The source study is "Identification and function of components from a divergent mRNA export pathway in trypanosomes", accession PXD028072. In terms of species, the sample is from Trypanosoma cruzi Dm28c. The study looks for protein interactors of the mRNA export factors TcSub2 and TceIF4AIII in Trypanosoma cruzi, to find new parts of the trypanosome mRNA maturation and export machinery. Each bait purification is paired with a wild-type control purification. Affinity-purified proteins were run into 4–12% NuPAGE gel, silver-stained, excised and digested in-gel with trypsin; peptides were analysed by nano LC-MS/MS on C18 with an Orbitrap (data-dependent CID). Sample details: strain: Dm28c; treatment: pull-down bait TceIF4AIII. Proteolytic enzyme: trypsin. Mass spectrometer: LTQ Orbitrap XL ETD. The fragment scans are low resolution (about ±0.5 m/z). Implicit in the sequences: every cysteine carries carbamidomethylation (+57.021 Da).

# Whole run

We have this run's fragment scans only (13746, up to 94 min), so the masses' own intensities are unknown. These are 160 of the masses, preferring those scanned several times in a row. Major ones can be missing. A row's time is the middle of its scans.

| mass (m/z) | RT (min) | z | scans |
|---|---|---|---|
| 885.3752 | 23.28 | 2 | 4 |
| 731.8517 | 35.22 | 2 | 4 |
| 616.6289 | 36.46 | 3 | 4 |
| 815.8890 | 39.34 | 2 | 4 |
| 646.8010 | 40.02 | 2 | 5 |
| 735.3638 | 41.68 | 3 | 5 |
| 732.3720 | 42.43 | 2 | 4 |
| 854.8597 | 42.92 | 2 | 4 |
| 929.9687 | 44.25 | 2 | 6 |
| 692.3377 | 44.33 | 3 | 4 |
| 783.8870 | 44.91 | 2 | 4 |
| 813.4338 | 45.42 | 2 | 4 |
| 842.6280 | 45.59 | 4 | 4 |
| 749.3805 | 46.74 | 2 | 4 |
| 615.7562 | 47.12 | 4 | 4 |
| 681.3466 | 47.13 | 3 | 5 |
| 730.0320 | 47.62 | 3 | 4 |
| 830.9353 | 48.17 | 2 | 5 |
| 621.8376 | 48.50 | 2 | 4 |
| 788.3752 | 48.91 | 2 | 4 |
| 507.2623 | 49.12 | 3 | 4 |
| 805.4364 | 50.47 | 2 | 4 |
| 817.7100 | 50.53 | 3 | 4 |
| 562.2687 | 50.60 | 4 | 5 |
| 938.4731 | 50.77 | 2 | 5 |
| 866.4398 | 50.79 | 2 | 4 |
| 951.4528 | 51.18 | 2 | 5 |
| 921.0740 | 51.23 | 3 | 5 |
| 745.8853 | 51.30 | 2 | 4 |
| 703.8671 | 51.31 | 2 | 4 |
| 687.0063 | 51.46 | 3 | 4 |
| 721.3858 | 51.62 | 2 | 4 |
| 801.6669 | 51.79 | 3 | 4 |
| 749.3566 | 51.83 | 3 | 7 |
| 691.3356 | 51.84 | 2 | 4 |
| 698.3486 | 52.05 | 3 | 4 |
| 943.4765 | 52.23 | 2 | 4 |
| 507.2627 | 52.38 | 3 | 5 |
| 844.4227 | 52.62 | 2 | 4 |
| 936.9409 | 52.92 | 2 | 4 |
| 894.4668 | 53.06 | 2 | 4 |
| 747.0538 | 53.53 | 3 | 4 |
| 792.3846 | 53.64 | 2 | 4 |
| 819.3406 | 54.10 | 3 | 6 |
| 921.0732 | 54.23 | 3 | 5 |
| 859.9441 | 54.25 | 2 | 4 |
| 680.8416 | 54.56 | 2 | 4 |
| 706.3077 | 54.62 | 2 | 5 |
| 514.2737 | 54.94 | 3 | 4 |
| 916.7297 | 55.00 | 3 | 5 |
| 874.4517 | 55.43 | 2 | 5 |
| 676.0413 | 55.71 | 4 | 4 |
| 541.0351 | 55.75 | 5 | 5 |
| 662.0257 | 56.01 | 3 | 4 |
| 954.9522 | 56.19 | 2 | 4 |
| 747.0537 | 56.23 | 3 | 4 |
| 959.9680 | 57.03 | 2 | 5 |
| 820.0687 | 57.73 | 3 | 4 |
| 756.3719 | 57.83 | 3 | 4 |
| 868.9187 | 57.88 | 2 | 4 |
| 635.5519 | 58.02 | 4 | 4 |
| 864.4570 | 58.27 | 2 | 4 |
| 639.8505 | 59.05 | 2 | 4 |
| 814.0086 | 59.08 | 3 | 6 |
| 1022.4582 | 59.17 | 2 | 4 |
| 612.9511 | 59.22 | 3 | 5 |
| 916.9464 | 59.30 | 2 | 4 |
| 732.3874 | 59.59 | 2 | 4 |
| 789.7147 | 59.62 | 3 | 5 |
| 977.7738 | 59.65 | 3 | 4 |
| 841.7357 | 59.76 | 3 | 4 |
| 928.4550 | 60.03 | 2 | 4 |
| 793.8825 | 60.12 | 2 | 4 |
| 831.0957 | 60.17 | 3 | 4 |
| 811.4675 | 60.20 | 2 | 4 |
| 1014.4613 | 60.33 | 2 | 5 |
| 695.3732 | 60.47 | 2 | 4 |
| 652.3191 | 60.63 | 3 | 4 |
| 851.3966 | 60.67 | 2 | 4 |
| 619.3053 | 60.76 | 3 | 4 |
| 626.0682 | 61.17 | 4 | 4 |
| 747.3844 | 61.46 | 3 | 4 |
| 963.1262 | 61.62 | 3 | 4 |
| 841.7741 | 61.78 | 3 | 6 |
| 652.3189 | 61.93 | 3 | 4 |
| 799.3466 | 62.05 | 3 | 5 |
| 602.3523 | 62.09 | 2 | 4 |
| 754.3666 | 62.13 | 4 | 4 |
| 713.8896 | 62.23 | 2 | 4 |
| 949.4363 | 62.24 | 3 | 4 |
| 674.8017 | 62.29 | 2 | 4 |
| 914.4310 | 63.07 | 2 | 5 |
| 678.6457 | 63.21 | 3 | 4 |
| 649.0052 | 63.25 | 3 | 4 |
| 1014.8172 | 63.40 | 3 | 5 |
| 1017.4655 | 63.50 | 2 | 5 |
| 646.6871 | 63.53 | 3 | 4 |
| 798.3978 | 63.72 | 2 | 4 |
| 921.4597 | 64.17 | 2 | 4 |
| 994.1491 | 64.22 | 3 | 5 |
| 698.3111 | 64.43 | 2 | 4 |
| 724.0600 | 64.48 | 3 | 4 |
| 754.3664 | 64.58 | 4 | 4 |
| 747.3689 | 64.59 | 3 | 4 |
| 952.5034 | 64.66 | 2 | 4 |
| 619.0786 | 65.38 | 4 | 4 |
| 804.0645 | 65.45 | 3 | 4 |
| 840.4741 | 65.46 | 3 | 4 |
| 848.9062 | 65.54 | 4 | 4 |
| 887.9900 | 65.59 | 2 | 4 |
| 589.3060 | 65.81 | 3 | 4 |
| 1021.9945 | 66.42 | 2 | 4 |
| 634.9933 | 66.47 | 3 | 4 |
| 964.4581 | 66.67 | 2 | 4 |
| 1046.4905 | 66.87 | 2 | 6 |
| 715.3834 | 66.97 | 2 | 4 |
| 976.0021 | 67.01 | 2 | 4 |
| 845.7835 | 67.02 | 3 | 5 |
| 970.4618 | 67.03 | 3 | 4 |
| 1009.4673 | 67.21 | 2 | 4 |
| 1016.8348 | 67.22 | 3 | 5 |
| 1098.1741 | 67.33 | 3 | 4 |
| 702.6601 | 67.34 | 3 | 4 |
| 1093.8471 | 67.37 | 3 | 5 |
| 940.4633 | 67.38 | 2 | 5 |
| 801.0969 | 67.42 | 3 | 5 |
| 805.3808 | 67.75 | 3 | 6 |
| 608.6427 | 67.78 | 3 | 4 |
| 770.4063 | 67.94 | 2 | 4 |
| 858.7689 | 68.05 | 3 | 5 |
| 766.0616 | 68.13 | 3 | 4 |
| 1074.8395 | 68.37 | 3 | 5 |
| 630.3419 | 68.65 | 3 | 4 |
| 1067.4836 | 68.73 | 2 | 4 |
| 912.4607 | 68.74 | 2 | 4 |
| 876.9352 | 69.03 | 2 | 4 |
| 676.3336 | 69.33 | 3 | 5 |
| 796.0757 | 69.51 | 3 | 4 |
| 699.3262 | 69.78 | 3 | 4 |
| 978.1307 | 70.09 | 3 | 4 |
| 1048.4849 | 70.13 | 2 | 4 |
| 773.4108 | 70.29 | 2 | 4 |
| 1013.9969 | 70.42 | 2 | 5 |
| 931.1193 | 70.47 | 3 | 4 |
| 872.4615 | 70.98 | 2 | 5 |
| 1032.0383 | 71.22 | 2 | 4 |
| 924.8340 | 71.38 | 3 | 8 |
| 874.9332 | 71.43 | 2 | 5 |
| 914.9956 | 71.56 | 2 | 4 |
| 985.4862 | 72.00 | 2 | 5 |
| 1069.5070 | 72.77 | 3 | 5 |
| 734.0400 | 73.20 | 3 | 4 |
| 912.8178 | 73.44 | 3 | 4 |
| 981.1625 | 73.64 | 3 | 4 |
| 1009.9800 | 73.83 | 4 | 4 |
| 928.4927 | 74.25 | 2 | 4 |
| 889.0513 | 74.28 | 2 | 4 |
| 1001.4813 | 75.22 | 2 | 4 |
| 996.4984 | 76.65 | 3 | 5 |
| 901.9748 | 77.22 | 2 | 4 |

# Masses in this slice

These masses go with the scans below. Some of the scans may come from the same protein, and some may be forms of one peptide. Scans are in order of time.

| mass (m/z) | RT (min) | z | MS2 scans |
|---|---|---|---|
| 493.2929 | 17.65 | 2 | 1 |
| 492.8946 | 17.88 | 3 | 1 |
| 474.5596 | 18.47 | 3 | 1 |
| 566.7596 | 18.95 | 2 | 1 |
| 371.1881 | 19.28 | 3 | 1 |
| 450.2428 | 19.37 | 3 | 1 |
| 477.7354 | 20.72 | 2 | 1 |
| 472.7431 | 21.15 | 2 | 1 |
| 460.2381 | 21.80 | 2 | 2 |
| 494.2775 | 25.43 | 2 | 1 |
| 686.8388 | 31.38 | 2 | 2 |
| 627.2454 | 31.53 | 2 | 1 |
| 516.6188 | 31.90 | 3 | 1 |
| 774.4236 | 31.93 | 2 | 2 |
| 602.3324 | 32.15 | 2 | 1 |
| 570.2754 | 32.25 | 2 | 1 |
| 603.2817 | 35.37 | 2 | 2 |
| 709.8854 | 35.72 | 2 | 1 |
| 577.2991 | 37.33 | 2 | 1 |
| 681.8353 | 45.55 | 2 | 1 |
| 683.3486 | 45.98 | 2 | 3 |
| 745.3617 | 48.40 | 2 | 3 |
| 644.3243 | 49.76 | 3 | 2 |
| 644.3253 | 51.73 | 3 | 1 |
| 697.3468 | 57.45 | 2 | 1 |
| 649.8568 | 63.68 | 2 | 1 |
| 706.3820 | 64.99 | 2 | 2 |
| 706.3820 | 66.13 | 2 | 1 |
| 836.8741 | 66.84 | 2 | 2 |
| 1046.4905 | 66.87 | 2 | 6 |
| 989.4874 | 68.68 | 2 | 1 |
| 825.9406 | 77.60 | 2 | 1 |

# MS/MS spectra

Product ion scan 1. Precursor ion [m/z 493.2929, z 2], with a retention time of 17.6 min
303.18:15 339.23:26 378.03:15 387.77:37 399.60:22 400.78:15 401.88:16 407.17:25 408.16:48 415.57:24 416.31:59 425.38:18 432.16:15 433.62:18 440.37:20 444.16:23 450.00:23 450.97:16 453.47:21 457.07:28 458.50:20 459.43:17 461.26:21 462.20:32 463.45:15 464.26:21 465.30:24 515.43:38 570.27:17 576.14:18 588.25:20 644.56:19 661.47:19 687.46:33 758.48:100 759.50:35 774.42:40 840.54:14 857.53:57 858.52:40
Peptide: KVNEVIQR
P(correct): 99%
From: Regulatory subunit of protein kinase a-like protein (TCDM_02777, V5DLV2)
Annotation:
303.18 15 y2+
339.23 26 ?
378.03 15 ?
387.77 37 ?
399.60 22 ?
400.78 15 ?
401.88 16 ?
407.17 25 ?
408.16 48 ?
415.57 24 ?
416.31 59 y3+
425.38 18 ?
432.16 15 ?
433.62 18 ?
440.37 20 ?
444.16 23 ?
450.00 23 ?
450.97 16 ?
453.47 21 ?
457.07 28 ?
458.50 20 ?
459.43 17 ?
461.26 21 ?
462.20 32 ?
463.45 15 ?
464.26 21 ?
465.30 24 ?
515.43 38 y4+
570.27 17 b5+
576.14 18 ?
588.25 20 ?
644.56 19 y5+
661.47 19 ?
687.46 33 ?
758.48 100 y6+
759.50 35 y6+ isotope
774.42 40 ?
840.54 14 y7-NH3+
857.53 57 y7+
858.52 40 y7+ isotope

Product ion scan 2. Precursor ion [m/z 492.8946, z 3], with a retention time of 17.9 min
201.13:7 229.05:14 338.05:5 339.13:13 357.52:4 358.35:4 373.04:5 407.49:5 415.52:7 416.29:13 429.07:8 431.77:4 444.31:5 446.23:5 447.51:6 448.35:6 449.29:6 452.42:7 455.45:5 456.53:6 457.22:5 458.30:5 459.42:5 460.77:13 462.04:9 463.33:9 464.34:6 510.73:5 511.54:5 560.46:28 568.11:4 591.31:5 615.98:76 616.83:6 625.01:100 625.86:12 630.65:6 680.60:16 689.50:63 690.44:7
Peptide: VEEVKDDAEEGEK
P(correct): 99%
From: Heat shock-like 85 kDa protein (P06660)
Annotation:
201.13 7 a2+
229.05 14 b2+
338.05 5 ?
339.13 13 ?
357.52 4 ?
358.35 4 ?
373.04 5 ?
407.49 5 ?
415.52 7 ?
416.29 13 ?
429.07 8 ?
431.77 4 ?
444.31 5 ?
446.23 5 ?
447.51 6 ?
448.35 6 ?
449.29 6 ?
452.42 7 ?
455.45 5 ?
456.53 6 ?
457.22 5 b4+
458.30 5 ?
459.42 5 ?
460.77 13 ?
462.04 9 y4+
463.33 9 ?
464.34 6 ?
510.73 5 y9++
511.54 5 ?
560.46 28 y10++
568.11 4 ?
591.31 5 y5+
615.98 76 y11-H2O++
616.83 6 ?
625.01 100 y11++
625.86 12 ?
630.65 6 ?
680.60 16 ?
689.50 63 y12++
690.44 7 ?

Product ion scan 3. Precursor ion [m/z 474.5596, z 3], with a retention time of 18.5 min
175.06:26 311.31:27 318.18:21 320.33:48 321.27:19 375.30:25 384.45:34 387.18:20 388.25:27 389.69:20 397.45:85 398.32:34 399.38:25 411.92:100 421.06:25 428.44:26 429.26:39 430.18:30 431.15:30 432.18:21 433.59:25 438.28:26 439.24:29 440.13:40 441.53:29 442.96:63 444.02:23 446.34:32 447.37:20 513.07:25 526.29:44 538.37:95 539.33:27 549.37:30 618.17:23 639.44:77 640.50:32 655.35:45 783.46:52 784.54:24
Peptide: (-17.03)-QREEEKTAYER
P(correct): 99%
From: Heat shock-like 85 kDa protein (P06660)
Annotation:
175.06 26 y1+
311.31 27 y5-H2O++
318.18 21 ?
320.33 48 y5++
321.27 19 ?
375.30 25 y6-H2O++
384.45 34 y6++
387.18 20 ?
388.25 27 ?
389.69 20 ?
397.45 85 ?
398.32 34 ?
399.38 25 ?
411.92 100 ?
421.06 25 ?
428.44 26 ?
429.26 39 ?
430.18 30 ?
431.15 30 ?
432.18 21 ?
433.59 25 ?
438.28 26 ?
439.24 29 ?
440.13 40 ?
441.53 29 ?
442.96 63 b7++
444.02 23 ?
446.34 32 ?
447.37 20 ?
513.07 25 ?
526.29 44 b4+
538.37 95 y4+
539.33 27 y4+ isotope
549.37 30 ?
618.17 23 ?
639.44 77 y5+
640.50 32 y5+ isotope
655.35 45 b5+
783.46 52 b6+
784.54 24 b6+ isotope

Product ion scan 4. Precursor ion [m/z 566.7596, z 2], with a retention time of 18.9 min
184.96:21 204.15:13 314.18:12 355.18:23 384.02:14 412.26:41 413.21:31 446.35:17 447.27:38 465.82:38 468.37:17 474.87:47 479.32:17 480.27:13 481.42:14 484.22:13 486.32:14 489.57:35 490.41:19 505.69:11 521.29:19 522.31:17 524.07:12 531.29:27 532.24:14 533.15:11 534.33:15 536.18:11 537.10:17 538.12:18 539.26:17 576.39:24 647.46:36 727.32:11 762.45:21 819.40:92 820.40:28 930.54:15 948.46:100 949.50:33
Peptide: ALEGDAENEGK
P(correct): 99%
From: Elongation factor Tu (TCDM_02373, V5DN37)
Annotation:
184.96 21 b2+
204.15 13 y2+
314.18 12 b3+
355.18 23 ?
384.02 14 ?
412.26 41 ?
413.21 31 ?
446.35 17 ?
447.27 38 y4+
465.82 38 ?
468.37 17 b5-H2O+
474.87 47 y9++
479.32 17 ?
480.27 13 ?
481.42 14 ?
484.22 13 ?
486.32 14 b5+
489.57 35 ?
490.41 19 ?
505.69 11 ?
521.29 19 ?
522.31 17 ?
524.07 12 ?
531.29 27 y10++
532.24 14 ?
533.15 11 ?
534.33 15 ?
536.18 11 ?
537.10 17 ?
538.12 18 ?
539.26 17 ?
576.39 24 y5+
647.46 36 y6+
727.32 11 ?
762.45 21 y7+
819.40 92 y8+
820.40 28 y8+ isotope
930.54 15 y9-H2O+
948.46 100 y9+
949.50 33 y9+ isotope

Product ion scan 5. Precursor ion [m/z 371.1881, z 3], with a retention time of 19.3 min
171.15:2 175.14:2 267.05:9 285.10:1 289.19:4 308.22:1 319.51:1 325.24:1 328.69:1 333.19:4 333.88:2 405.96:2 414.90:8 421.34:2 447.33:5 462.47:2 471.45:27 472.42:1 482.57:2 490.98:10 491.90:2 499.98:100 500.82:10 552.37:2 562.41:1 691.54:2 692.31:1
Peptide: LGIHEDSANR
P(correct): 99%
From: Heat shock-like 85 kDa protein (P06660)
Annotation:
171.15 2 ?
175.14 2 ?
267.05 9 b5-H2O++
285.10 1 ?
289.19 4 y2+
308.22 1 ?
319.51 1 ?
325.24 1 ?
328.69 1 ?
333.19 4 b6++
333.88 2 ?
405.96 2 ?
414.90 8 y7++
421.34 2 ?
447.33 5 y4+
462.47 2 y8-H2O++
471.45 27 y8++
472.42 1 ?
482.57 2 ?
490.98 10 y9-H2O++
491.90 2 ?
499.98 100 y9++
500.82 10 ?
552.37 2 ?
562.41 1 ?
691.54 2 y6+
692.31 1 ?

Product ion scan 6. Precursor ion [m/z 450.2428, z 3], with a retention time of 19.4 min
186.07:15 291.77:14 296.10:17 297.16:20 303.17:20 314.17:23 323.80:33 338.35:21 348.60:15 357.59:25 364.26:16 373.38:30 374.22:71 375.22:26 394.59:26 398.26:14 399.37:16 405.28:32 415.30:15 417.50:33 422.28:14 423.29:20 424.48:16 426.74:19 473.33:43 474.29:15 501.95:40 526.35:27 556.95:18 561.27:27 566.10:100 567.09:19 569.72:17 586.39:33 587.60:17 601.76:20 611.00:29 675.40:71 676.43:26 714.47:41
Peptide: AM(+15.99)KDVLGDKVEK
P(correct): 99%
From: Heat shock-like 85 kDa protein (P06660)
Annotation:
186.07 15 ?
291.77 14 ?
296.10 17 ?
297.16 20 ?
303.17 20 ?
314.17 23 ?
323.80 33 ?
338.35 21 y6++
348.60 15 ?
357.59 25 ?
364.26 16 ?
373.38 30 ?
374.22 71 ?
375.22 26 ?
394.59 26 y7++
398.26 14 ?
399.37 16 ?
405.28 32 ?
415.30 15 ?
417.50 33 ?
422.28 14 ?
423.29 20 ?
424.48 16 ?
426.74 19 y11+++
473.33 43 ?
474.29 15 ?
501.95 40 y9++
526.35 27 ?
556.95 18 ?
561.27 27 b5+
566.10 100 y10++
567.09 19 ?
569.72 17 ?
586.39 33 ?
587.60 17 ?
601.76 20 b11++
611.00 29 ?
675.40 71 y6+
676.43 26 y6+ isotope
714.47 41 ?

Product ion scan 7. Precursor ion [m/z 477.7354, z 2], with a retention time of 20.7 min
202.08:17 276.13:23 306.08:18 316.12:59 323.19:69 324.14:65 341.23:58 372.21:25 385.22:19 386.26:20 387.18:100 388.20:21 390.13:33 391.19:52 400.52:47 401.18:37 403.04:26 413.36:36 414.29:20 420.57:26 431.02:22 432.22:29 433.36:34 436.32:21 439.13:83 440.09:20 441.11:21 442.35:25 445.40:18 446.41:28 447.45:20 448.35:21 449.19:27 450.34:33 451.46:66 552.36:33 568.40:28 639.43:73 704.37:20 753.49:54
Peptide: NSNSLYTR
P(correct): 99%
From: Putative cytochrome b-domain protein (C4B63_34g372, A0A2V2VBH8)
Annotation:
202.08 17 b2+
276.13 23 y2+
306.08 18 ?
316.12 59 b3+
323.19 69 ?
324.14 65 ?
341.23 58 ?
372.21 25 ?
385.22 19 b4-H2O+
386.26 20 b4-NH3+
387.18 100 ?
388.20 21 ?
390.13 33 ?
391.19 52 ?
400.52 47 ?
401.18 37 ?
403.04 26 b4+
413.36 36 ?
414.29 20 ?
420.57 26 ?
431.02 22 ?
432.22 29 ?
433.36 34 ?
436.32 21 ?
439.13 83 y3+
440.09 20 y3+ isotope
441.11 21 ?
442.35 25 ?
445.40 18 ?
446.41 28 ?
447.45 20 ?
448.35 21 ?
449.19 27 ?
450.34 33 ?
451.46 66 ?
552.36 33 y4+
568.40 28 ?
639.43 73 y5+
704.37 20 ?
753.49 54 y6+

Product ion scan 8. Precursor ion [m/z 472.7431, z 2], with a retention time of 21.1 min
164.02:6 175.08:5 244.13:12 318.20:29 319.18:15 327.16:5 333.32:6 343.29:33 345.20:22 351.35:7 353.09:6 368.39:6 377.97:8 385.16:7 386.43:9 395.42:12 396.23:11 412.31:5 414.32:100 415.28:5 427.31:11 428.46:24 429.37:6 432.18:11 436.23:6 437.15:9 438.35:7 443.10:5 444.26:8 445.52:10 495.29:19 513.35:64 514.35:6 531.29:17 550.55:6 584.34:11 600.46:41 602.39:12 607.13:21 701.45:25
Peptide: DGATSVAPAR
P(correct): 99%
From: Fatty acid elongase 1 (ELO1, Q4DUK7)
Annotation:
164.02 6 ?
175.08 5 y1+
244.13 12 b3+
318.20 29 ?
319.18 15 ?
327.16 5 b4-H2O+
333.32 6 ?
343.29 33 y3+
345.20 22 b4+
351.35 7 y7++
353.09 6 ?
368.39 6 ?
377.97 8 y8-H2O++
385.16 7 ?
386.43 9 ?
395.42 12 ?
396.23 11 ?
412.31 5 ?
414.32 100 y4+
415.28 5 ?
427.31 11 ?
428.46 24 ?
429.37 6 ?
432.18 11 b5+
436.23 6 ?
437.15 9 ?
438.35 7 ?
443.10 5 ?
444.26 8 ?
445.52 10 ?
495.29 19 ?
513.35 64 y5+
514.35 6 y5+ isotope
531.29 17 b6+
550.55 6 ?
584.34 11 b7-H2O+
600.46 41 y6+
602.39 12 b7+
607.13 21 ?
701.45 25 y7+

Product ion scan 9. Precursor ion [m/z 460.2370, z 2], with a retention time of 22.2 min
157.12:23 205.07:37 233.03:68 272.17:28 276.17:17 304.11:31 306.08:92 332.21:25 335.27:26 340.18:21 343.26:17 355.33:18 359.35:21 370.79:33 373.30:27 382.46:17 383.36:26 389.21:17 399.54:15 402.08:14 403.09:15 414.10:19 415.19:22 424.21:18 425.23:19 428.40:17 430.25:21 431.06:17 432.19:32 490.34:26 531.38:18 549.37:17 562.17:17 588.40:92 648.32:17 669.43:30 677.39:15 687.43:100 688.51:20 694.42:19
Peptide: TMVGTSAPR
P(correct): 99%
From: Regulatory subunit of protein kinase a-like protein (TCDM_02777, V5DLV2)
Annotation:
157.12 23 y1-H2O+
205.07 37 a2+
233.03 68 b2+
272.17 28 y2+
276.17 17 ?
304.11 31 a3+
306.08 92 ?
332.21 25 b3+
335.27 26 ?
340.18 21 ?
343.26 17 y3+
355.33 18 ?
359.35 21 ?
370.79 33 ?
373.30 27 ?
382.46 17 ?
383.36 26 ?
389.21 17 b4+
399.54 15 ?
402.08 14 ?
403.09 15 ?
414.10 19 ?
415.19 22 ?
424.21 18 ?
425.23 19 ?
428.40 17 ?
430.25 21 y4+
431.06 17 ?
432.19 32 ?
490.34 26 b5+
531.38 18 y5+
549.37 17 ?
562.17 17 ?
588.40 92 y6+
648.32 17 b7+
669.43 30 y7-H2O+
677.39 15 ?
687.43 100 y7+
688.51 20 y7+ isotope
694.42 19 ?

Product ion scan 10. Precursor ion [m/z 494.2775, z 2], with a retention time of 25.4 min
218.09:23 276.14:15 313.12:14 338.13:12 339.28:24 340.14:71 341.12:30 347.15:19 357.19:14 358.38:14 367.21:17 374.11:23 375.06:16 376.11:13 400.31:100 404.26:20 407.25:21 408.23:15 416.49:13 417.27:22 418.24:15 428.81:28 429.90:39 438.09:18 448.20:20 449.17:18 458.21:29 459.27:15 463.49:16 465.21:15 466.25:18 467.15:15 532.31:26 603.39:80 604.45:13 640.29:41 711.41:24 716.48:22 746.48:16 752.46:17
Peptide: IGTLAQADAK
P(correct): 99%
From: Putative cytochrome b-domain protein (C4B63_34g372, A0A2V2VBH8)
Annotation:
218.09 23 y2+
276.14 15 ?
313.12 14 ?
338.13 12 ?
339.28 24 ?
340.14 71 ?
341.12 30 ?
347.15 19 ?
357.19 14 ?
358.38 14 ?
367.21 17 b4-H2O+
374.11 23 ?
375.06 16 ?
376.11 13 ?
400.31 100 y8-H2O++
404.26 20 y4+
407.25 21 ?
408.23 15 ?
416.49 13 ?
417.27 22 ?
418.24 15 ?
428.81 28 ?
429.90 39 ?
438.09 18 ?
448.20 20 ?
449.17 18 ?
458.21 29 ?
459.27 15 ?
463.49 16 ?
465.21 15 ?
466.25 18 ?
467.15 15 ?
532.31 26 y5+
603.39 80 y6+
604.45 13 y6+ isotope
640.29 41 ?
711.41 24 ?
716.48 22 y7+
746.48 16 ?
752.46 17 b8-H2O+

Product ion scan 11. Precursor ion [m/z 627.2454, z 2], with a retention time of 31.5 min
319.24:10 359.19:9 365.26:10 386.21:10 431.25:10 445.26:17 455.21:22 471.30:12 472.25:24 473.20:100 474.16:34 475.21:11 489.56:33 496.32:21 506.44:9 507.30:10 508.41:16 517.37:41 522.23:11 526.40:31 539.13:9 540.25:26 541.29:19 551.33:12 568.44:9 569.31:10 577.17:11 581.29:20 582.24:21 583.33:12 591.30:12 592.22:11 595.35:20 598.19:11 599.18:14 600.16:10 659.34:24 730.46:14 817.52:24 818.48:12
Peptide: DSSM(+15.99)SAYMMSK
P(correct): 99%
From: Heat shock-like 85 kDa protein (P06660)
Annotation:
319.24 10 ?
359.19 9 ?
365.26 10 y3+
386.21 10 ?
431.25 10 ?
445.26 17 ?
455.21 22 ?
471.30 12 ?
472.25 24 ?
473.20 100 ?
474.16 34 ?
475.21 11 ?
489.56 33 ?
496.32 21 y4+
506.44 9 ?
507.30 10 ?
508.41 16 ?
517.37 41 y9-H2O++
522.23 11 ?
526.40 31 y9++
539.13 9 ?
540.25 26 ?
541.29 19 ?
551.33 12 ?
568.44 9 ?
569.31 10 ?
577.17 11 ?
581.29 20 ?
582.24 21 ?
583.33 12 ?
591.30 12 ?
592.22 11 ?
595.35 20 b6+
598.19 11 ?
599.18 14 ?
600.16 10 ?
659.34 24 y5+
730.46 14 y6+
817.52 24 y7+
818.48 12 y7+ isotope

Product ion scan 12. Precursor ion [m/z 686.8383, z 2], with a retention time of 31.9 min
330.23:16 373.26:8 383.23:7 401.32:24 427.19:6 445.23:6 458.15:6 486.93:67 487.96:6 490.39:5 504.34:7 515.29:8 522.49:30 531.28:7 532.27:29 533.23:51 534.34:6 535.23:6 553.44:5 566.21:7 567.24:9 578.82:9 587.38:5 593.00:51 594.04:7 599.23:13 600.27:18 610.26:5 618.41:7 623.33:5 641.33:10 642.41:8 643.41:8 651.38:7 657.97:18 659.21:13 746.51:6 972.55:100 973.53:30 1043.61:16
Peptide: TDIAPEQNESLR
P(correct): 99%
From: Malic enzyme (TCDM_00812, V5BAP6)
Annotation:
330.23 16 b3+
373.26 8 a4+
383.23 7 b4-H2O+
401.32 24 b4+
427.19 6 ?
445.23 6 ?
458.15 6 ?
486.93 67 y8++
487.96 6 ?
490.39 5 ?
504.34 7 y4+
515.29 8 ?
522.49 30 y9++
531.28 7 ?
532.27 29 ?
533.23 51 ?
534.34 6 ?
535.23 6 ?
553.44 5 ?
566.21 7 ?
567.24 9 ?
578.82 9 y10++
587.38 5 ?
593.00 51 ?
594.04 7 ?
599.23 13 ?
600.27 18 y5-H2O+
610.26 5 ?
618.41 7 y5+
623.33 5 ?
641.33 10 ?
642.41 8 ?
643.41 8 ?
651.38 7 ?
657.97 18 ?
659.21 13 ?
746.51 6 y6+
972.55 100 y8+
973.53 30 y8+ isotope
1043.61 16 y9+

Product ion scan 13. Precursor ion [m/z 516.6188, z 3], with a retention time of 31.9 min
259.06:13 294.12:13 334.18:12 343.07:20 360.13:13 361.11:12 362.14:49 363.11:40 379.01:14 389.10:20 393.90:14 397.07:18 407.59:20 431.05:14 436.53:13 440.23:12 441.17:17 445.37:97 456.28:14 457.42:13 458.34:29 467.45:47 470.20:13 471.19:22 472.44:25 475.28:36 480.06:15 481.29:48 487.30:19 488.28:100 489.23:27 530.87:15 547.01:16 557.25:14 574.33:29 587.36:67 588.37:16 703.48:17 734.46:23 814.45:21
Peptide: VKEVTQEFVVQNK
P(correct): 99%
From: Heat shock-like 85 kDa protein (P06660)
Annotation:
259.06 13 ?
294.12 13 ?
334.18 12 b6-H2O++
343.07 20 ?
360.13 13 ?
361.11 12 ?
362.14 49 ?
363.11 40 ?
379.01 14 ?
389.10 20 y3+
393.90 14 ?
397.07 18 ?
407.59 20 ?
431.05 14 ?
436.53 13 ?
440.23 12 ?
441.17 17 ?
445.37 97 ?
456.28 14 b4+
457.42 13 ?
458.34 29 ?
467.45 47 ?
470.20 13 ?
471.19 22 ?
472.44 25 b8-H2O++
475.28 36 ?
480.06 15 ?
481.29 48 b8++
487.30 19 ?
488.28 100 y4+
489.23 27 y4+ isotope
530.87 15 b9++
547.01 16 y9++
557.25 14 b5+
574.33 29 ?
587.36 67 y5+
588.37 16 y5+ isotope
703.48 17 ?
734.46 23 y6+
814.45 21 b7+

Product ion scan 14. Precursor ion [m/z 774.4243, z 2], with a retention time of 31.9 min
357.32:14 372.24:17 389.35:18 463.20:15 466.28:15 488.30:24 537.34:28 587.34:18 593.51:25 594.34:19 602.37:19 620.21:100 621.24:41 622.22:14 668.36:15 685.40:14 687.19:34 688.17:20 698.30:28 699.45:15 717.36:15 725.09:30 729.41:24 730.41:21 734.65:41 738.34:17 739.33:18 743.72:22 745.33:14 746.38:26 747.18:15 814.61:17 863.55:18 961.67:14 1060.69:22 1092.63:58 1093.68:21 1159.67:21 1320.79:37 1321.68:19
The same neutral mass as scan 13, at another charge and at about the same time. Shared peaks include that scan's b7+, y3+, y4+, y5+ and y6+.
Peptide: VKEVTQEFVVQNK
P(correct): 99%
From: Heat shock-like 85 kDa protein (P06660)
Annotation:
357.32 14 b3+
372.24 17 y3-NH3+
389.35 18 y3+
463.20 15 ?
466.28 15 ?
488.30 24 y4+
537.34 28 ?
587.34 18 y5+
593.51 25 ?
594.34 19 ?
602.37 19 ?
620.21 100 ?
621.24 41 ?
622.22 14 ?
668.36 15 b6-NH3+
685.40 14 b6+
687.19 34 ?
688.17 20 ?
698.30 28 ?
699.45 15 ?
717.36 15 y6-NH3+
725.09 30 y12++
729.41 24 ?
730.41 21 ?
734.65 41 y6+
738.34 17 ?
739.33 18 ?
743.72 22 ?
745.33 14 ?
746.38 26 ?
747.18 15 ?
814.61 17 b7+
863.55 18 y7+
961.67 14 b8+
1060.69 22 b9+
1092.63 58 y9+
1093.68 21 y9+ isotope
1159.67 21 b10+
1320.79 37 y11+
1321.68 19 y11+ isotope

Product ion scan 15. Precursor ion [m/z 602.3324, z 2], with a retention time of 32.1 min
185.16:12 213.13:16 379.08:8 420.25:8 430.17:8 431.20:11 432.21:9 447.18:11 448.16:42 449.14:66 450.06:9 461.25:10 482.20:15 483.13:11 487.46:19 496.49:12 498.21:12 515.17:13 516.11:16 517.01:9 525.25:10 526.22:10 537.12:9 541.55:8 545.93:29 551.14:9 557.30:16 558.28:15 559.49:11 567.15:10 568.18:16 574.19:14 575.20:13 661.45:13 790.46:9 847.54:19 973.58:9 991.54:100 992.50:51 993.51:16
Peptide: IVGSGETVNLSK
P(correct): 99%
From: Elongation factor Tu (TCDM_02373, V5DN37)
Annotation:
185.16 12 a2+
213.13 16 b2+
379.08 8 ?
420.25 8 ?
430.17 8 ?
431.20 11 ?
432.21 9 ?
447.18 11 ?
448.16 42 ?
449.14 66 ?
450.06 9 ?
461.25 10 y4+
482.20 15 ?
483.13 11 ?
487.46 19 ?
496.49 12 y10++
498.21 12 ?
515.17 13 ?
516.11 16 ?
517.01 9 ?
525.25 10 b6-H2O+
526.22 10 ?
537.12 9 ?
541.55 8 ?
545.93 29 y11++
551.14 9 ?
557.30 16 ?
558.28 15 ?
559.49 11 ?
567.15 10 ?
568.18 16 ?
574.19 14 ?
575.20 13 ?
661.45 13 y6+
790.46 9 y7+
847.54 19 y8+
973.58 9 y10-H2O+
991.54 100 y10+
992.50 51 y10+ isotope
993.51 16 ?

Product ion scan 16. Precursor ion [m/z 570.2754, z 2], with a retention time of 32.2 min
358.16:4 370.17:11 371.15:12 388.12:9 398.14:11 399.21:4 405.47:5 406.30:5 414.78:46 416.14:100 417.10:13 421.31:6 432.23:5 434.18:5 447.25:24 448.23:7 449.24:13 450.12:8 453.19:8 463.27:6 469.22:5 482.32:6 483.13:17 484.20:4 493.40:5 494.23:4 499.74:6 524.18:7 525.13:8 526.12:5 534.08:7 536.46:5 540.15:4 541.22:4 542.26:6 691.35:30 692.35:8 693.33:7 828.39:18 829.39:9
Against scan 5, this peptide measures about 27.99 Da heavier. The peaks in common include scan 5's y4+, y6+, y7++ and y9++.
Peptide: (+27.99)-LGIHEDSANR
P(correct): 85%
From: Heat shock-like 85 kDa protein (P06660)
Annotation:
358.16 4 ?
370.17 11 ?
371.15 12 ?
388.12 9 ?
398.14 11 ?
399.21 4 ?
405.47 5 ?
406.30 5 ?
414.78 46 y7++
416.14 100 ?
417.10 13 ?
421.31 6 a4+
432.23 5 ?
434.18 5 ?
447.25 24 y4+
448.23 7 y4+ isotope
449.24 13 b4+
450.12 8 ?
453.19 8 ?
463.27 6 ?
469.22 5 ?
482.32 6 ?
483.13 17 ?
484.20 4 ?
493.40 5 ?
494.23 4 ?
499.74 6 y9++
524.18 7 ?
525.13 8 ?
526.12 5 ?
534.08 7 ?
536.46 5 ?
540.15 4 ?
541.22 4 ?
542.26 6 ?
691.35 30 y6+
692.35 8 y6+ isotope
693.33 7 b6+
828.39 18 y7+
829.39 9 y7+ isotope

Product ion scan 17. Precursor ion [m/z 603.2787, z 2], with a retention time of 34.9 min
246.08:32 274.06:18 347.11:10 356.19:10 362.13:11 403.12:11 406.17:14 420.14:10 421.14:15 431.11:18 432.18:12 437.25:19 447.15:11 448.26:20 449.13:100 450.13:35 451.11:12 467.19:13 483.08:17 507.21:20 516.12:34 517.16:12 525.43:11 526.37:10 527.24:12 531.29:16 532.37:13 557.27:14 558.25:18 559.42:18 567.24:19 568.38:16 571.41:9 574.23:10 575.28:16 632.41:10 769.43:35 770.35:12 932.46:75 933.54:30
Peptide: CIYYVTGDSK
P(correct): 90%
From: Heat shock-like 85 kDa protein (P06660)
Annotation:
246.08 32 a2+
274.06 18 b2+
347.11 10 ?
356.19 10 ?
362.13 11 ?
403.12 11 ?
406.17 14 y4+
420.14 10 ?
421.14 15 ?
431.11 18 ?
432.18 12 ?
437.25 19 b3+
447.15 11 ?
448.26 20 ?
449.13 100 ?
450.13 35 ?
451.11 12 ?
467.19 13 ?
483.08 17 ?
507.21 20 y5+
516.12 34 ?
517.16 12 ?
525.43 11 ?
526.37 10 ?
527.24 12 ?
531.29 16 ?
532.37 13 ?
557.27 14 ?
558.25 18 ?
559.42 18 ?
567.24 19 ?
568.38 16 ?
571.41 9 ?
574.23 10 ?
575.28 16 ?
632.41 10 ?
769.43 35 y7+
770.35 12 y7+ isotope
932.46 75 y8+
933.54 30 y8+ isotope

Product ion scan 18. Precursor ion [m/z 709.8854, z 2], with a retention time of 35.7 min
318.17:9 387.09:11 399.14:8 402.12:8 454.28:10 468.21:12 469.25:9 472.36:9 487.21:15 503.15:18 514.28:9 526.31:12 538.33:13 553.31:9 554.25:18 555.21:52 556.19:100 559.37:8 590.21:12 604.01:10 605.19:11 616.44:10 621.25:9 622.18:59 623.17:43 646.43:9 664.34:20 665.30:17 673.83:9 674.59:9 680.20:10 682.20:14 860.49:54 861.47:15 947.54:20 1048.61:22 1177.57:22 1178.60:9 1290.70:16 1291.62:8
Peptide: KLETSPFIEQAR
P(correct): 99%
From: Heat shock-like 85 kDa protein (P06660)
Annotation:
318.17 9 ?
387.09 11 ?
399.14 8 ?
402.12 8 ?
454.28 10 b4-H2O+
468.21 12 ?
469.25 9 ?
472.36 9 b4+
487.21 15 ?
503.15 18 y4+
514.28 9 ?
526.31 12 ?
538.33 13 ?
553.31 9 ?
554.25 18 ?
555.21 52 ?
556.19 100 ?
559.37 8 b5+
590.21 12 ?
604.01 10 ?
605.19 11 ?
616.44 10 y5+
621.25 9 ?
622.18 59 ?
623.17 43 ?
646.43 9 ?
664.34 20 ?
665.30 17 ?
673.83 9 ?
674.59 9 ?
680.20 10 ?
682.20 14 ?
860.49 54 y7+
861.47 15 y7+ isotope
947.54 20 y8+
1048.61 22 y9+
1177.57 22 y10+
1178.60 9 y10+ isotope
1290.70 16 y11+
1291.62 8 y11+ isotope

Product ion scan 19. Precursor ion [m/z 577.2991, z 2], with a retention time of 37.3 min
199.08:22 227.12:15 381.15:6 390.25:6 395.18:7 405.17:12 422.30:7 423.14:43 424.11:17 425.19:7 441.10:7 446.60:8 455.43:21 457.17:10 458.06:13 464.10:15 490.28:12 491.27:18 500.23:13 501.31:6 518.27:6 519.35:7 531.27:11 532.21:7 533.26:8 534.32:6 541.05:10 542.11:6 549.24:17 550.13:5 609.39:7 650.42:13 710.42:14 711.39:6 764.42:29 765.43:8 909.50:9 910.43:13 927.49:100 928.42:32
Peptide: LLYNTCIEK
P(correct): 99%
From: Large ribosomal subunit protein uL10 (P26796)
Annotation:
199.08 22 ?
227.12 15 b2+
381.15 6 ?
390.25 6 b3+
395.18 7 ?
405.17 12 ?
422.30 7 ?
423.14 43 ?
424.11 17 ?
425.19 7 ?
441.10 7 ?
446.60 8 ?
455.43 21 y7-H2O++
457.17 10 ?
458.06 13 ?
464.10 15 ?
490.28 12 ?
491.27 18 ?
500.23 13 ?
501.31 6 ?
518.27 6 ?
519.35 7 ?
531.27 11 y4-H2O+
532.21 7 ?
533.26 8 ?
534.32 6 ?
541.05 10 ?
542.11 6 ?
549.24 17 y4+
550.13 5 y4+ isotope
609.39 7 ?
650.42 13 y5+
710.42 14 ?
711.39 6 ?
764.42 29 y6+
765.43 8 b6+
909.50 9 y7-H2O+
910.43 13 y7-NH3+
927.49 100 y7+
928.42 32 y7+ isotope

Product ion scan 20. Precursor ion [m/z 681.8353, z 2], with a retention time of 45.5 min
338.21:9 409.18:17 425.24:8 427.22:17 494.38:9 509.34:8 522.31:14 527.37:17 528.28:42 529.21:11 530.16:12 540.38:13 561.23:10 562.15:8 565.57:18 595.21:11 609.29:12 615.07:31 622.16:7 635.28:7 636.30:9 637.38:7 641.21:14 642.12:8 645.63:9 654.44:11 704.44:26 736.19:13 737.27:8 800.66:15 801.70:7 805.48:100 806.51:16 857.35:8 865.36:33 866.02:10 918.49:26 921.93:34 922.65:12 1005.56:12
Peptide: EDLSITDDVVEK
P(correct): 90%
From: Large ribosomal subunit protein uL10 (P26796)
Annotation:
338.21 9 ?
409.18 17 ?
425.24 8 ?
427.22 17 b4-H2O+
494.38 9 ?
509.34 8 ?
522.31 14 ?
527.37 17 ?
528.28 42 ?
529.21 11 ?
530.16 12 ?
540.38 13 b5-H2O+
561.23 10 ?
562.15 8 ?
565.57 18 ?
595.21 11 ?
609.29 12 ?
615.07 31 ?
622.16 7 ?
635.28 7 ?
636.30 9 ?
637.38 7 ?
641.21 14 ?
642.12 8 ?
645.63 9 ?
654.44 11 ?
704.44 26 y6+
736.19 13 ?
737.27 8 ?
800.66 15 ?
801.70 7 ?
805.48 100 y7+
806.51 16 y7+ isotope
857.35 8 ?
865.36 33 ?
866.02 10 ?
918.49 26 y8+
921.93 34 ?
922.65 12 ?
1005.56 12 y9+

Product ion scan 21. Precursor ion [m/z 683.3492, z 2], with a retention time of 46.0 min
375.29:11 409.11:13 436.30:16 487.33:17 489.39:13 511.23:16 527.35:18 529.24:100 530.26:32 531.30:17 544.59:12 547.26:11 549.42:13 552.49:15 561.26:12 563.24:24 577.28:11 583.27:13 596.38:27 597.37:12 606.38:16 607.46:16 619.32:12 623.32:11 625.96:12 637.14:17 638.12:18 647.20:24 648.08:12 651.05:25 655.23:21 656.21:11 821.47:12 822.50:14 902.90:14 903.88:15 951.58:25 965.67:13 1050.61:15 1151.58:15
Peptide: TLTVEDTGIGMTK
P(correct): 90%
From: Heat shock-like 85 kDa protein (P06660)
Annotation:
375.29 11 ?
409.11 13 ?
436.30 16 y4+
487.33 17 ?
489.39 13 ?
511.23 16 ?
527.35 18 ?
529.24 100 ?
530.26 32 ?
531.30 17 ?
544.59 12 ?
547.26 11 ?
549.42 13 y5+
552.49 15 ?
561.26 12 ?
563.24 24 ?
577.28 11 ?
583.27 13 ?
596.38 27 ?
597.37 12 ?
606.38 16 y6+
607.46 16 ?
619.32 12 ?
623.32 11 ?
625.96 12 ?
637.14 17 ?
638.12 18 ?
647.20 24 ?
648.08 12 ?
651.05 25 ?
655.23 21 ?
656.21 11 ?
821.47 12 ?
822.50 14 y8+
902.90 14 ?
903.88 15 ?
951.58 25 y9+
965.67 13 ?
1050.61 15 y10+
1151.58 15 y11+

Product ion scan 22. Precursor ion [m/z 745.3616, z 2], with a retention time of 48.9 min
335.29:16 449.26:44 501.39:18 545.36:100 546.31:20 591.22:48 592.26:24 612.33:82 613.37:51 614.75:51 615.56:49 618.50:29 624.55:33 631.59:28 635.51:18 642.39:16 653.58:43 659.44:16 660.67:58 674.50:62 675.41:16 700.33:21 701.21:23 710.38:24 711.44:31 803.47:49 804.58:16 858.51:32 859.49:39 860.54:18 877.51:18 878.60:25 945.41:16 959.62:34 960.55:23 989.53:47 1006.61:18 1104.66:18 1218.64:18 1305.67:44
Peptide: AISNDWEEPLSTK
P(correct): 99%
From: Heat shock-like 85 kDa protein (P06660)
Annotation:
335.29 16 y3+
449.26 44 ?
501.39 18 b5+
545.36 100 y5+
546.31 20 y5+ isotope
591.22 48 ?
592.26 24 ?
612.33 82 ?
613.37 51 ?
614.75 51 ?
615.56 49 ?
618.50 29 ?
624.55 33 ?
631.59 28 ?
635.51 18 ?
642.39 16 ?
653.58 43 y11++
659.44 16 ?
660.67 58 ?
674.50 62 y6+
675.41 16 y6+ isotope
700.33 21 ?
701.21 23 ?
710.38 24 ?
711.44 31 ?
803.47 49 y7+
804.58 16 y7+ isotope
858.51 32 ?
859.49 39 ?
860.54 18 ?
877.51 18 ?
878.60 25 ?
945.41 16 b8+
959.62 34 ?
960.55 23 ?
989.53 47 y8+
1006.61 18 ?
1104.66 18 y9+
1218.64 18 y10+
1305.67 44 y11+

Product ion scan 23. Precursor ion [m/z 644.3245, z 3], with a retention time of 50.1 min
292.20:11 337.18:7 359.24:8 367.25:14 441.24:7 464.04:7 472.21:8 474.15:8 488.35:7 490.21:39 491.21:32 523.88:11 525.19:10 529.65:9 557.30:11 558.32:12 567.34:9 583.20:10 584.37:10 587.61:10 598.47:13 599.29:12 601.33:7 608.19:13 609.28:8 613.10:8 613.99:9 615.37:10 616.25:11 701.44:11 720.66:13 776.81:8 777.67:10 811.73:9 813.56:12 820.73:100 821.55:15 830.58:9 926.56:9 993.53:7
Peptide: YQSLTNQAVLGDESHLR
P(correct): 90%
From: Heat shock-like 85 kDa protein (P06660)
Annotation:
292.20 11 b2+
337.18 7 ?
359.24 8 ?
367.25 14 ?
441.24 7 ?
464.04 7 y8++
472.21 8 ?
474.15 8 ?
488.35 7 ?
490.21 39 ?
491.21 32 ?
523.88 11 ?
525.19 10 ?
529.65 9 ?
557.30 11 ?
558.32 12 ?
567.34 9 ?
583.20 10 ?
584.37 10 ?
587.61 10 ?
598.47 13 ?
599.29 12 ?
601.33 7 ?
608.19 13 ?
609.28 8 ?
613.10 8 y11++
613.99 9 ?
615.37 10 ?
616.25 11 ?
701.44 11 b13-H2O++
720.66 13 y13++
776.81 8 y14++
777.67 10 ?
811.73 9 ?
813.56 12 y7+ or b15-H2O++
820.73 100 y15++
821.55 15 ?
830.58 9 ?
926.56 9 y8+
993.53 7 ?

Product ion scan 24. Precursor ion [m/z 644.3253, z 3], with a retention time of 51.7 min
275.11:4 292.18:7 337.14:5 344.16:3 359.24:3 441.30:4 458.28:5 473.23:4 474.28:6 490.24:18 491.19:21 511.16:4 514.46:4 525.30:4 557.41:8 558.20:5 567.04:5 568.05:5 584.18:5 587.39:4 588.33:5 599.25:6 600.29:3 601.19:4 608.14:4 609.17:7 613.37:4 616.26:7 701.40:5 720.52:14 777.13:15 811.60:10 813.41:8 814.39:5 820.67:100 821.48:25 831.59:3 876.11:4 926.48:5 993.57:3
Same precursor as scan 23, but 2 min later. Recurring here: that scan's b2+, y8+, y13++, y14++ and y15++.
Peptide: YQSLTNQAVLGDESHLR
P(correct): 90%
From: Heat shock-like 85 kDa protein (P06660)
Annotation:
275.11 4 b2-NH3+
292.18 7 b2+
337.14 5 ?
344.16 3 ?
359.24 3 ?
441.30 4 ?
458.28 5 ?
473.23 4 ?
474.28 6 b4-H2O+
490.24 18 ?
491.19 21 ?
511.16 4 ?
514.46 4 ?
525.30 4 ?
557.41 8 ?
558.20 5 ?
567.04 5 ?
568.05 5 ?
584.18 5 ?
587.39 4 ?
588.33 5 b11++
599.25 6 ?
600.29 3 ?
601.19 4 ?
608.14 4 ?
609.17 7 ?
613.37 4 ?
616.26 7 ?
701.40 5 ?
720.52 14 y13++
777.13 15 y14++
811.60 10 y15-H2O++
813.41 8 y7+
814.39 5 y7+ isotope
820.67 100 y15++
821.48 25 ?
831.59 3 ?
876.11 4 ?
926.48 5 y8+
993.57 3 ?

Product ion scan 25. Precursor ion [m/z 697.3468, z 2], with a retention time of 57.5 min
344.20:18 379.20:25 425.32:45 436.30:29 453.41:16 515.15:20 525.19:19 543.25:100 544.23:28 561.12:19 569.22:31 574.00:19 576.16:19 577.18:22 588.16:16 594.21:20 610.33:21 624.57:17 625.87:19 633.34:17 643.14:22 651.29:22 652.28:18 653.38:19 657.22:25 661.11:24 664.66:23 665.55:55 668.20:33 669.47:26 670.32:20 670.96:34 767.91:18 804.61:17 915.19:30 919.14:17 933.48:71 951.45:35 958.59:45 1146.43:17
Peptide: (+27.99)-TLTVEDTGIGMTK
P(correct): 85%
From: Heat shock-like 85 kDa protein (P06660)
Annotation:
344.20 18 b3+
379.20 25 y3+
425.32 45 b4-H2O+
436.30 29 y4+
453.41 16 ?
515.15 20 ?
525.19 19 ?
543.25 100 ?
544.23 28 ?
561.12 19 ?
569.22 31 ?
574.00 19 ?
576.16 19 ?
577.18 22 ?
588.16 16 ?
594.21 20 ?
610.33 21 ?
624.57 17 ?
625.87 19 ?
633.34 17 ?
643.14 22 ?
651.29 22 ?
652.28 18 ?
653.38 19 ?
657.22 25 ?
661.11 24 ?
664.66 23 ?
665.55 55 ?
668.20 33 ?
669.47 26 b6-H2O+
670.32 20 ?
670.96 34 ?
767.91 18 ?
804.61 17 ?
915.19 30 ?
919.14 17 ?
933.48 71 ?
951.45 35 y9+
958.59 45 b9+
1146.43 17 b11+

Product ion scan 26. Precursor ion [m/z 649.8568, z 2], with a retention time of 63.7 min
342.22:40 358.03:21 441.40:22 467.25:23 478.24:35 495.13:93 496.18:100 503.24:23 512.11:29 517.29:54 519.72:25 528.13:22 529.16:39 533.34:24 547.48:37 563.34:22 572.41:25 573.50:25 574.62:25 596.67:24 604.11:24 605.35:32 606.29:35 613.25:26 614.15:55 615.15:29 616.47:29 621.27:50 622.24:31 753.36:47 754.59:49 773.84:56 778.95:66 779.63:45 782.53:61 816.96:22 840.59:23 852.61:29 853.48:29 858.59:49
Peptide: no confident match

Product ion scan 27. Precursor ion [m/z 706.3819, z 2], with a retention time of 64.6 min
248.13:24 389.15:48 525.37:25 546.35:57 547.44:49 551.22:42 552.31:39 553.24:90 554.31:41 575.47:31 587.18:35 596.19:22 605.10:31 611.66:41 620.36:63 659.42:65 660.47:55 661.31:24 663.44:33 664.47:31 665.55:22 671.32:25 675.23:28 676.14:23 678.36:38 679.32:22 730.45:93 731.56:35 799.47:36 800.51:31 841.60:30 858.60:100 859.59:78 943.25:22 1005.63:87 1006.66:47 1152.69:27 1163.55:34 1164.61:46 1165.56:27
Peptide: ATSFFQALNIATK
P(correct): 99%
From: Large ribosomal subunit protein uL10 (P26796)
Annotation:
248.13 24 y2+
389.15 48 b4-H2O+
525.37 25 ?
546.35 57 y5+
547.44 49 ?
551.22 42 ?
552.31 39 ?
553.24 90 ?
554.31 41 ?
575.47 31 ?
587.18 35 ?
596.19 22 ?
605.10 31 ?
611.66 41 ?
620.36 63 y11++
659.42 65 y6+
660.47 55 ?
661.31 24 ?
663.44 33 ?
664.47 31 ?
665.55 22 ?
671.32 25 y12++
675.23 28 ?
676.14 23 ?
678.36 38 ?
679.32 22 ?
730.45 93 y7+
731.56 35 y7+ isotope
799.47 36 ?
800.51 31 ?
841.60 30 y8-NH3+
858.60 100 y8+
859.59 78 ?
943.25 22 ?
1005.63 87 y9+
1006.66 47 y9+ isotope
1152.69 27 y10+
1163.55 34 ?
1164.61 46 b11+
1165.56 27 b11+ isotope

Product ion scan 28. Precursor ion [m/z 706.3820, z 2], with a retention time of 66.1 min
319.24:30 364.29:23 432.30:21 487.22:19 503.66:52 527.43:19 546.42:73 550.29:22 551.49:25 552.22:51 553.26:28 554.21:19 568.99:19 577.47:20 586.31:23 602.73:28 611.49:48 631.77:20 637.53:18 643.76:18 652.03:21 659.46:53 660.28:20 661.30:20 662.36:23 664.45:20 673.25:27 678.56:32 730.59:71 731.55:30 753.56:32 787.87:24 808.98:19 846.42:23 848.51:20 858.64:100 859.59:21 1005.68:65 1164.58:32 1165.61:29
Same precursor as scan 27, but 2 min later. The peaks in common include scan 27's b11+, y5+, y6+, y7+, y8+ and y9+.
Peptide: ATSFFQALNIATK
P(correct): 99%
From: Large ribosomal subunit protein uL10 (P26796)
Annotation:
319.24 30 y3+
364.29 23 ?
432.30 21 y4+
487.22 19 ?
503.66 52 y9++
527.43 19 ?
546.42 73 y5+
550.29 22 ?
551.49 25 ?
552.22 51 ?
553.26 28 ?
554.21 19 ?
568.99 19 ?
577.47 20 ?
586.31 23 ?
602.73 28 ?
611.49 48 ?
631.77 20 ?
637.53 18 ?
643.76 18 ?
652.03 21 ?
659.46 53 y6+
660.28 20 y6+ isotope
661.30 20 ?
662.36 23 ?
664.45 20 b6-H2O+
673.25 27 ?
678.56 32 ?
730.59 71 y7+
731.55 30 y7+ isotope
753.56 32 b7+
787.87 24 ?
808.98 19 ?
846.42 23 ?
848.51 20 b8-H2O+
858.64 100 y8+
859.59 21 y8+ isotope
1005.68 65 y9+
1164.58 32 b11+
1165.61 29 b11+ isotope

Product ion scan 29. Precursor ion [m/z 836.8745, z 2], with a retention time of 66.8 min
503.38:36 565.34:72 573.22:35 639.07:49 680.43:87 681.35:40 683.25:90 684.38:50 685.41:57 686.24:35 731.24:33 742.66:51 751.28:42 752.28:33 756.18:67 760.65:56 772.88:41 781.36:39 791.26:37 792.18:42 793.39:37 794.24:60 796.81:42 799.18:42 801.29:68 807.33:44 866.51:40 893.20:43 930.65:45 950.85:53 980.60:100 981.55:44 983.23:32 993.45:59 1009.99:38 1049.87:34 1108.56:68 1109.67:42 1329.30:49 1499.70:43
Peptide: (+42.01)-M(+15.99)EFVQNWDGYAVR
P(correct): 99%
From: Fatty acid elongase 1 (ELO1, Q4DUK7)
Annotation:
503.38 36 ?
565.34 72 y5+ or b4+
573.22 35 ?
639.07 49 ?
680.43 87 y6+
681.35 40 y6+ isotope
683.25 90 ?
684.38 50 ?
685.41 57 ?
686.24 35 ?
731.24 33 ?
742.66 51 y12++
751.28 42 ?
752.28 33 ?
756.18 67 ?
760.65 56 ?
772.88 41 ?
781.36 39 ?
791.26 37 ?
792.18 42 ?
793.39 37 ?
794.24 60 ?
796.81 42 ?
799.18 42 ?
801.29 68 ?
807.33 44 b6+
866.51 40 y7+
893.20 43 ?
930.65 45 ?
950.85 53 ?
980.60 100 y8+
981.55 44 y8+ isotope
983.23 32 ?
993.45 59 b7+
1009.99 38 ?
1049.87 34 ?
1108.56 68 y9+
1109.67 42 y9+ isotope
1329.30 49 ?
1499.70 43 ?

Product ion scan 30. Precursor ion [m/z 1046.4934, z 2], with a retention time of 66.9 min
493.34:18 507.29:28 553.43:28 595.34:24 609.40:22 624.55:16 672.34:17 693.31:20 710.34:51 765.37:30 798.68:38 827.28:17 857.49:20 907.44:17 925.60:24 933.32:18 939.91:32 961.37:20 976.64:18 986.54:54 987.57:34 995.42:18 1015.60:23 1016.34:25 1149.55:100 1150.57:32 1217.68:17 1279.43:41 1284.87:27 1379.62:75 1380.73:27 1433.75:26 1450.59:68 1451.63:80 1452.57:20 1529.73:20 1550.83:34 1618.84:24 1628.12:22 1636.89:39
Peptide: TLLGASVATEYEFDEFDGK
P(correct): 99%
From: Large ribosomal subunit protein uL10 (P26796)
Annotation:
493.34 18 ?
507.29 28 ?
553.43 28 ?
595.34 24 y5+
609.40 22 ?
624.55 16 b7-H2O+
672.34 17 ?
693.31 20 y6-NH3+
710.34 51 y6+
765.37 30 ?
798.68 38 ?
827.28 17 ?
857.49 20 y7+
907.44 17 ?
925.60 24 b10-H2O+
933.32 18 ?
939.91 32 y17++
961.37 20 ?
976.64 18 ?
986.54 54 y8+
987.57 34 y8+ isotope
995.42 18 ?
1015.60 23 ?
1016.34 25 ?
1149.55 100 y9+
1150.57 32 y9+ isotope
1217.68 17 b12-H2O+
1279.43 41 ?
1284.87 27 ?
1379.62 75 y11+
1380.73 27 y11+ isotope
1433.75 26 ?
1450.59 68 y12+
1451.63 80 ?
1452.57 20 ?
1529.73 20 ?
1550.83 34 ?
1618.84 24 y14-H2O+
1628.12 22 ?
1636.89 39 y14+

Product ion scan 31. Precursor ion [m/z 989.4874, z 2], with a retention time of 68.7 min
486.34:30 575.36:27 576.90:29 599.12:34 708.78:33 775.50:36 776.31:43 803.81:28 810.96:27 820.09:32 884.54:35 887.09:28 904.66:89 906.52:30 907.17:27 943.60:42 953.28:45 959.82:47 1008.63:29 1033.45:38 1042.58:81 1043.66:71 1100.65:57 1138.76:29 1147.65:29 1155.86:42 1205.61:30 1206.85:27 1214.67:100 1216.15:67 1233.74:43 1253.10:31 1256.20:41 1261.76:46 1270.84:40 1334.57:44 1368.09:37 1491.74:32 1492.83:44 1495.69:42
Peptide: not identified

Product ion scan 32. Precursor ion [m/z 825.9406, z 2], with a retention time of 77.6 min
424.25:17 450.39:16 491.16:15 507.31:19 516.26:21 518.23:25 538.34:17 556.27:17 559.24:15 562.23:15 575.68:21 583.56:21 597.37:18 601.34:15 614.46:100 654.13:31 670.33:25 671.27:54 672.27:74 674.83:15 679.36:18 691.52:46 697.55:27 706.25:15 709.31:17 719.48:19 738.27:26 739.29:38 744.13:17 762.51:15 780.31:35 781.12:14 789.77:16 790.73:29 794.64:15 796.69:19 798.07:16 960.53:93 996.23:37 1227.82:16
Peptide: (-17.03)-QQALPGIPCLLIGCK
P(correct): 80%
From: Rab1 small GTP-binding protein (TCDM_03326, V5DKQ7), if the peptide is right
Annotation:
424.25 17 b4+
450.39 16 ?
491.16 15 ?
507.31 19 ?
516.26 21 ?
518.23 25 ?
538.34 17 ?
556.27 17 ?
559.24 15 ?
562.23 15 ?
575.68 21 ?
583.56 21 ?
597.37 18 ?
601.34 15 ?
614.46 100 y11++
654.13 31 ?
670.33 25 ?
671.27 54 y12++
672.27 74 ?
674.83 15 ?
679.36 18 ?
691.52 46 b7+
697.55 27 ?
706.25 15 ?
709.31 17 ?
719.48 19 ?
738.27 26 ?
739.29 38 ?
744.13 17 ?
762.51 15 ?
780.31 35 ?
781.12 14 ?
789.77 16 ?
790.73 29 ?
794.64 15 ?
796.69 19 ?
798.07 16 ?
960.53 93 y8+
996.23 37 ?
1227.82 16 y11+

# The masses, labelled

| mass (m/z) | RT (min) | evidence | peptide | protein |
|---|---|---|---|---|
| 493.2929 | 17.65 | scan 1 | KVNEVIQR | Regulatory subunit of protein kinase a-like protein (V5DLV2) |
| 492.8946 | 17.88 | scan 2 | VEEVKDDAEEGEK | Heat shock-like 85 kDa protein (P06660) |
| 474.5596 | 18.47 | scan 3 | (-17.03)-QREEEKTAYER | Heat shock-like 85 kDa protein (P06660) |
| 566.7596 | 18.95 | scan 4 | ALEGDAENEGK | Elongation factor Tu (V5DN37) |
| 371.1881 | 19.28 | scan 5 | LGIHEDSANR | Heat shock-like 85 kDa protein (P06660) |
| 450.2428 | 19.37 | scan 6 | AM(+15.99)KDVLGDKVEK | Heat shock-like 85 kDa protein (P06660) |
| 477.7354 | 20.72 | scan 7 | NSNSLYTR | Putative cytochrome b-domain protein (A0A2V2VBH8) |
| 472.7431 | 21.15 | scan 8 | DGATSVAPAR | ELO1 |
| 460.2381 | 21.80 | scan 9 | TMVGTSAPR | Regulatory subunit of protein kinase a-like protein (V5DLV2) |
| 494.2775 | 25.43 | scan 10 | IGTLAQADAK | Putative cytochrome b-domain protein (A0A2V2VBH8) |
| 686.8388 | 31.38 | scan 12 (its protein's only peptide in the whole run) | TDIAPEQNESLR | Malic enzyme (V5BAP6) (rests on one peptide) |
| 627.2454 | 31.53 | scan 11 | DSSM(+15.99)SAYMMSK | Heat shock-like 85 kDa protein (P06660) |
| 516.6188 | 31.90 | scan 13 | VKEVTQEFVVQNK | Heat shock-like 85 kDa protein (P06660) |
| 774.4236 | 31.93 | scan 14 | VKEVTQEFVVQNK | Heat shock-like 85 kDa protein (P06660) |
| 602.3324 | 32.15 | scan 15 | IVGSGETVNLSK | Elongation factor Tu (V5DN37) |
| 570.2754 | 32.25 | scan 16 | (+27.99)-LGIHEDSANR | Heat shock-like 85 kDa protein (P06660) |
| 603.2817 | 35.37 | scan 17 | CIYYVTGDSK | Heat shock-like 85 kDa protein (P06660) |
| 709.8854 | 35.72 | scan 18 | KLETSPFIEQAR | Heat shock-like 85 kDa protein (P06660) |
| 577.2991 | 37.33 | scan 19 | LLYNTCIEK | Large ribosomal subunit protein uL10 (P26796) |
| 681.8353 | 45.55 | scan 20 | EDLSITDDVVEK | Large ribosomal subunit protein uL10 (P26796) |
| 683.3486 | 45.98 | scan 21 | TLTVEDTGIGMTK | Heat shock-like 85 kDa protein (P06660) |
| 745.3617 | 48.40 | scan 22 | AISNDWEEPLSTK | Heat shock-like 85 kDa protein (P06660) |
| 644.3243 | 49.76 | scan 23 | YQSLTNQAVLGDESHLR | Heat shock-like 85 kDa protein (P06660) |
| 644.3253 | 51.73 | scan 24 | YQSLTNQAVLGDESHLR | Heat shock-like 85 kDa protein (P06660) |
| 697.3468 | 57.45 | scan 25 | (+27.99)-TLTVEDTGIGMTK | Heat shock-like 85 kDa protein (P06660) |
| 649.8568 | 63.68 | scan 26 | unassigned | - |
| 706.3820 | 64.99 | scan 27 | ATSFFQALNIATK | Large ribosomal subunit protein uL10 (P26796) |
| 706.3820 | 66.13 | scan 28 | ATSFFQALNIATK | Large ribosomal subunit protein uL10 (P26796) |
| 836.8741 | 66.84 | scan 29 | (+42.01)-M(+15.99)EFVQNWDGYAVR | ELO1 |
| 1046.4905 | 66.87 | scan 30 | TLLGASVATEYEFDEFDGK | Large ribosomal subunit protein uL10 (P26796) |
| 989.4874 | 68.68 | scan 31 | unassigned | - |
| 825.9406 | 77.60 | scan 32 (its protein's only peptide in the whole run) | (-17.03)-QQALPGIPCLLIGCK (uncertain) | Rab1 small GTP-binding protein (V5DKQ7), if the peptide is right (rests on one peptide) |

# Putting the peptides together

- Scans 1 and 9: 2 peptides of Regulatory subunit of protein kinase a-like protein (TCDM_02777, V5DLV2). These scans cover residues 84-91 and 527-535 of its 558 residues.
- Scans 2, 3, 5, 6, 11, 13, 14, 16, 17, 18, 21, 22, 23, 24 and 25: 11 peptides of Heat shock-like 85 kDa protein (P06660). These scans cover residues 46-62, 73-85, 236-248, 255-267, 290-302, 422-431, 465-474, 476-487, 535-545, 549-560 and 596-606 of its 704 residues.
- Scans 4 and 15: 2 peptides of Elongation factor Tu (TCDM_02373, V5DN37). These scans cover residues 191-201 and 295-306 of its 469 residues.
- Scans 7 and 10: 2 peptides of Putative cytochrome b-domain protein (C4B63_34g372, A0A2V2VBH8). These scans cover residues 75-84 and 182-189 of its 223 residues.
- Scans 8 and 29: 2 peptides of Fatty acid elongase 1 (ELO1, Q4DUK7). These scans cover residues 1-13 and 48-57 of its 289 residues.
- Scans 19, 20, 27, 28 and 30: 4 peptides of Large ribosomal subunit protein uL10 (P26796). These scans cover residues 78-86, 141-153, 209-220 and 254-272 of its 323 residues.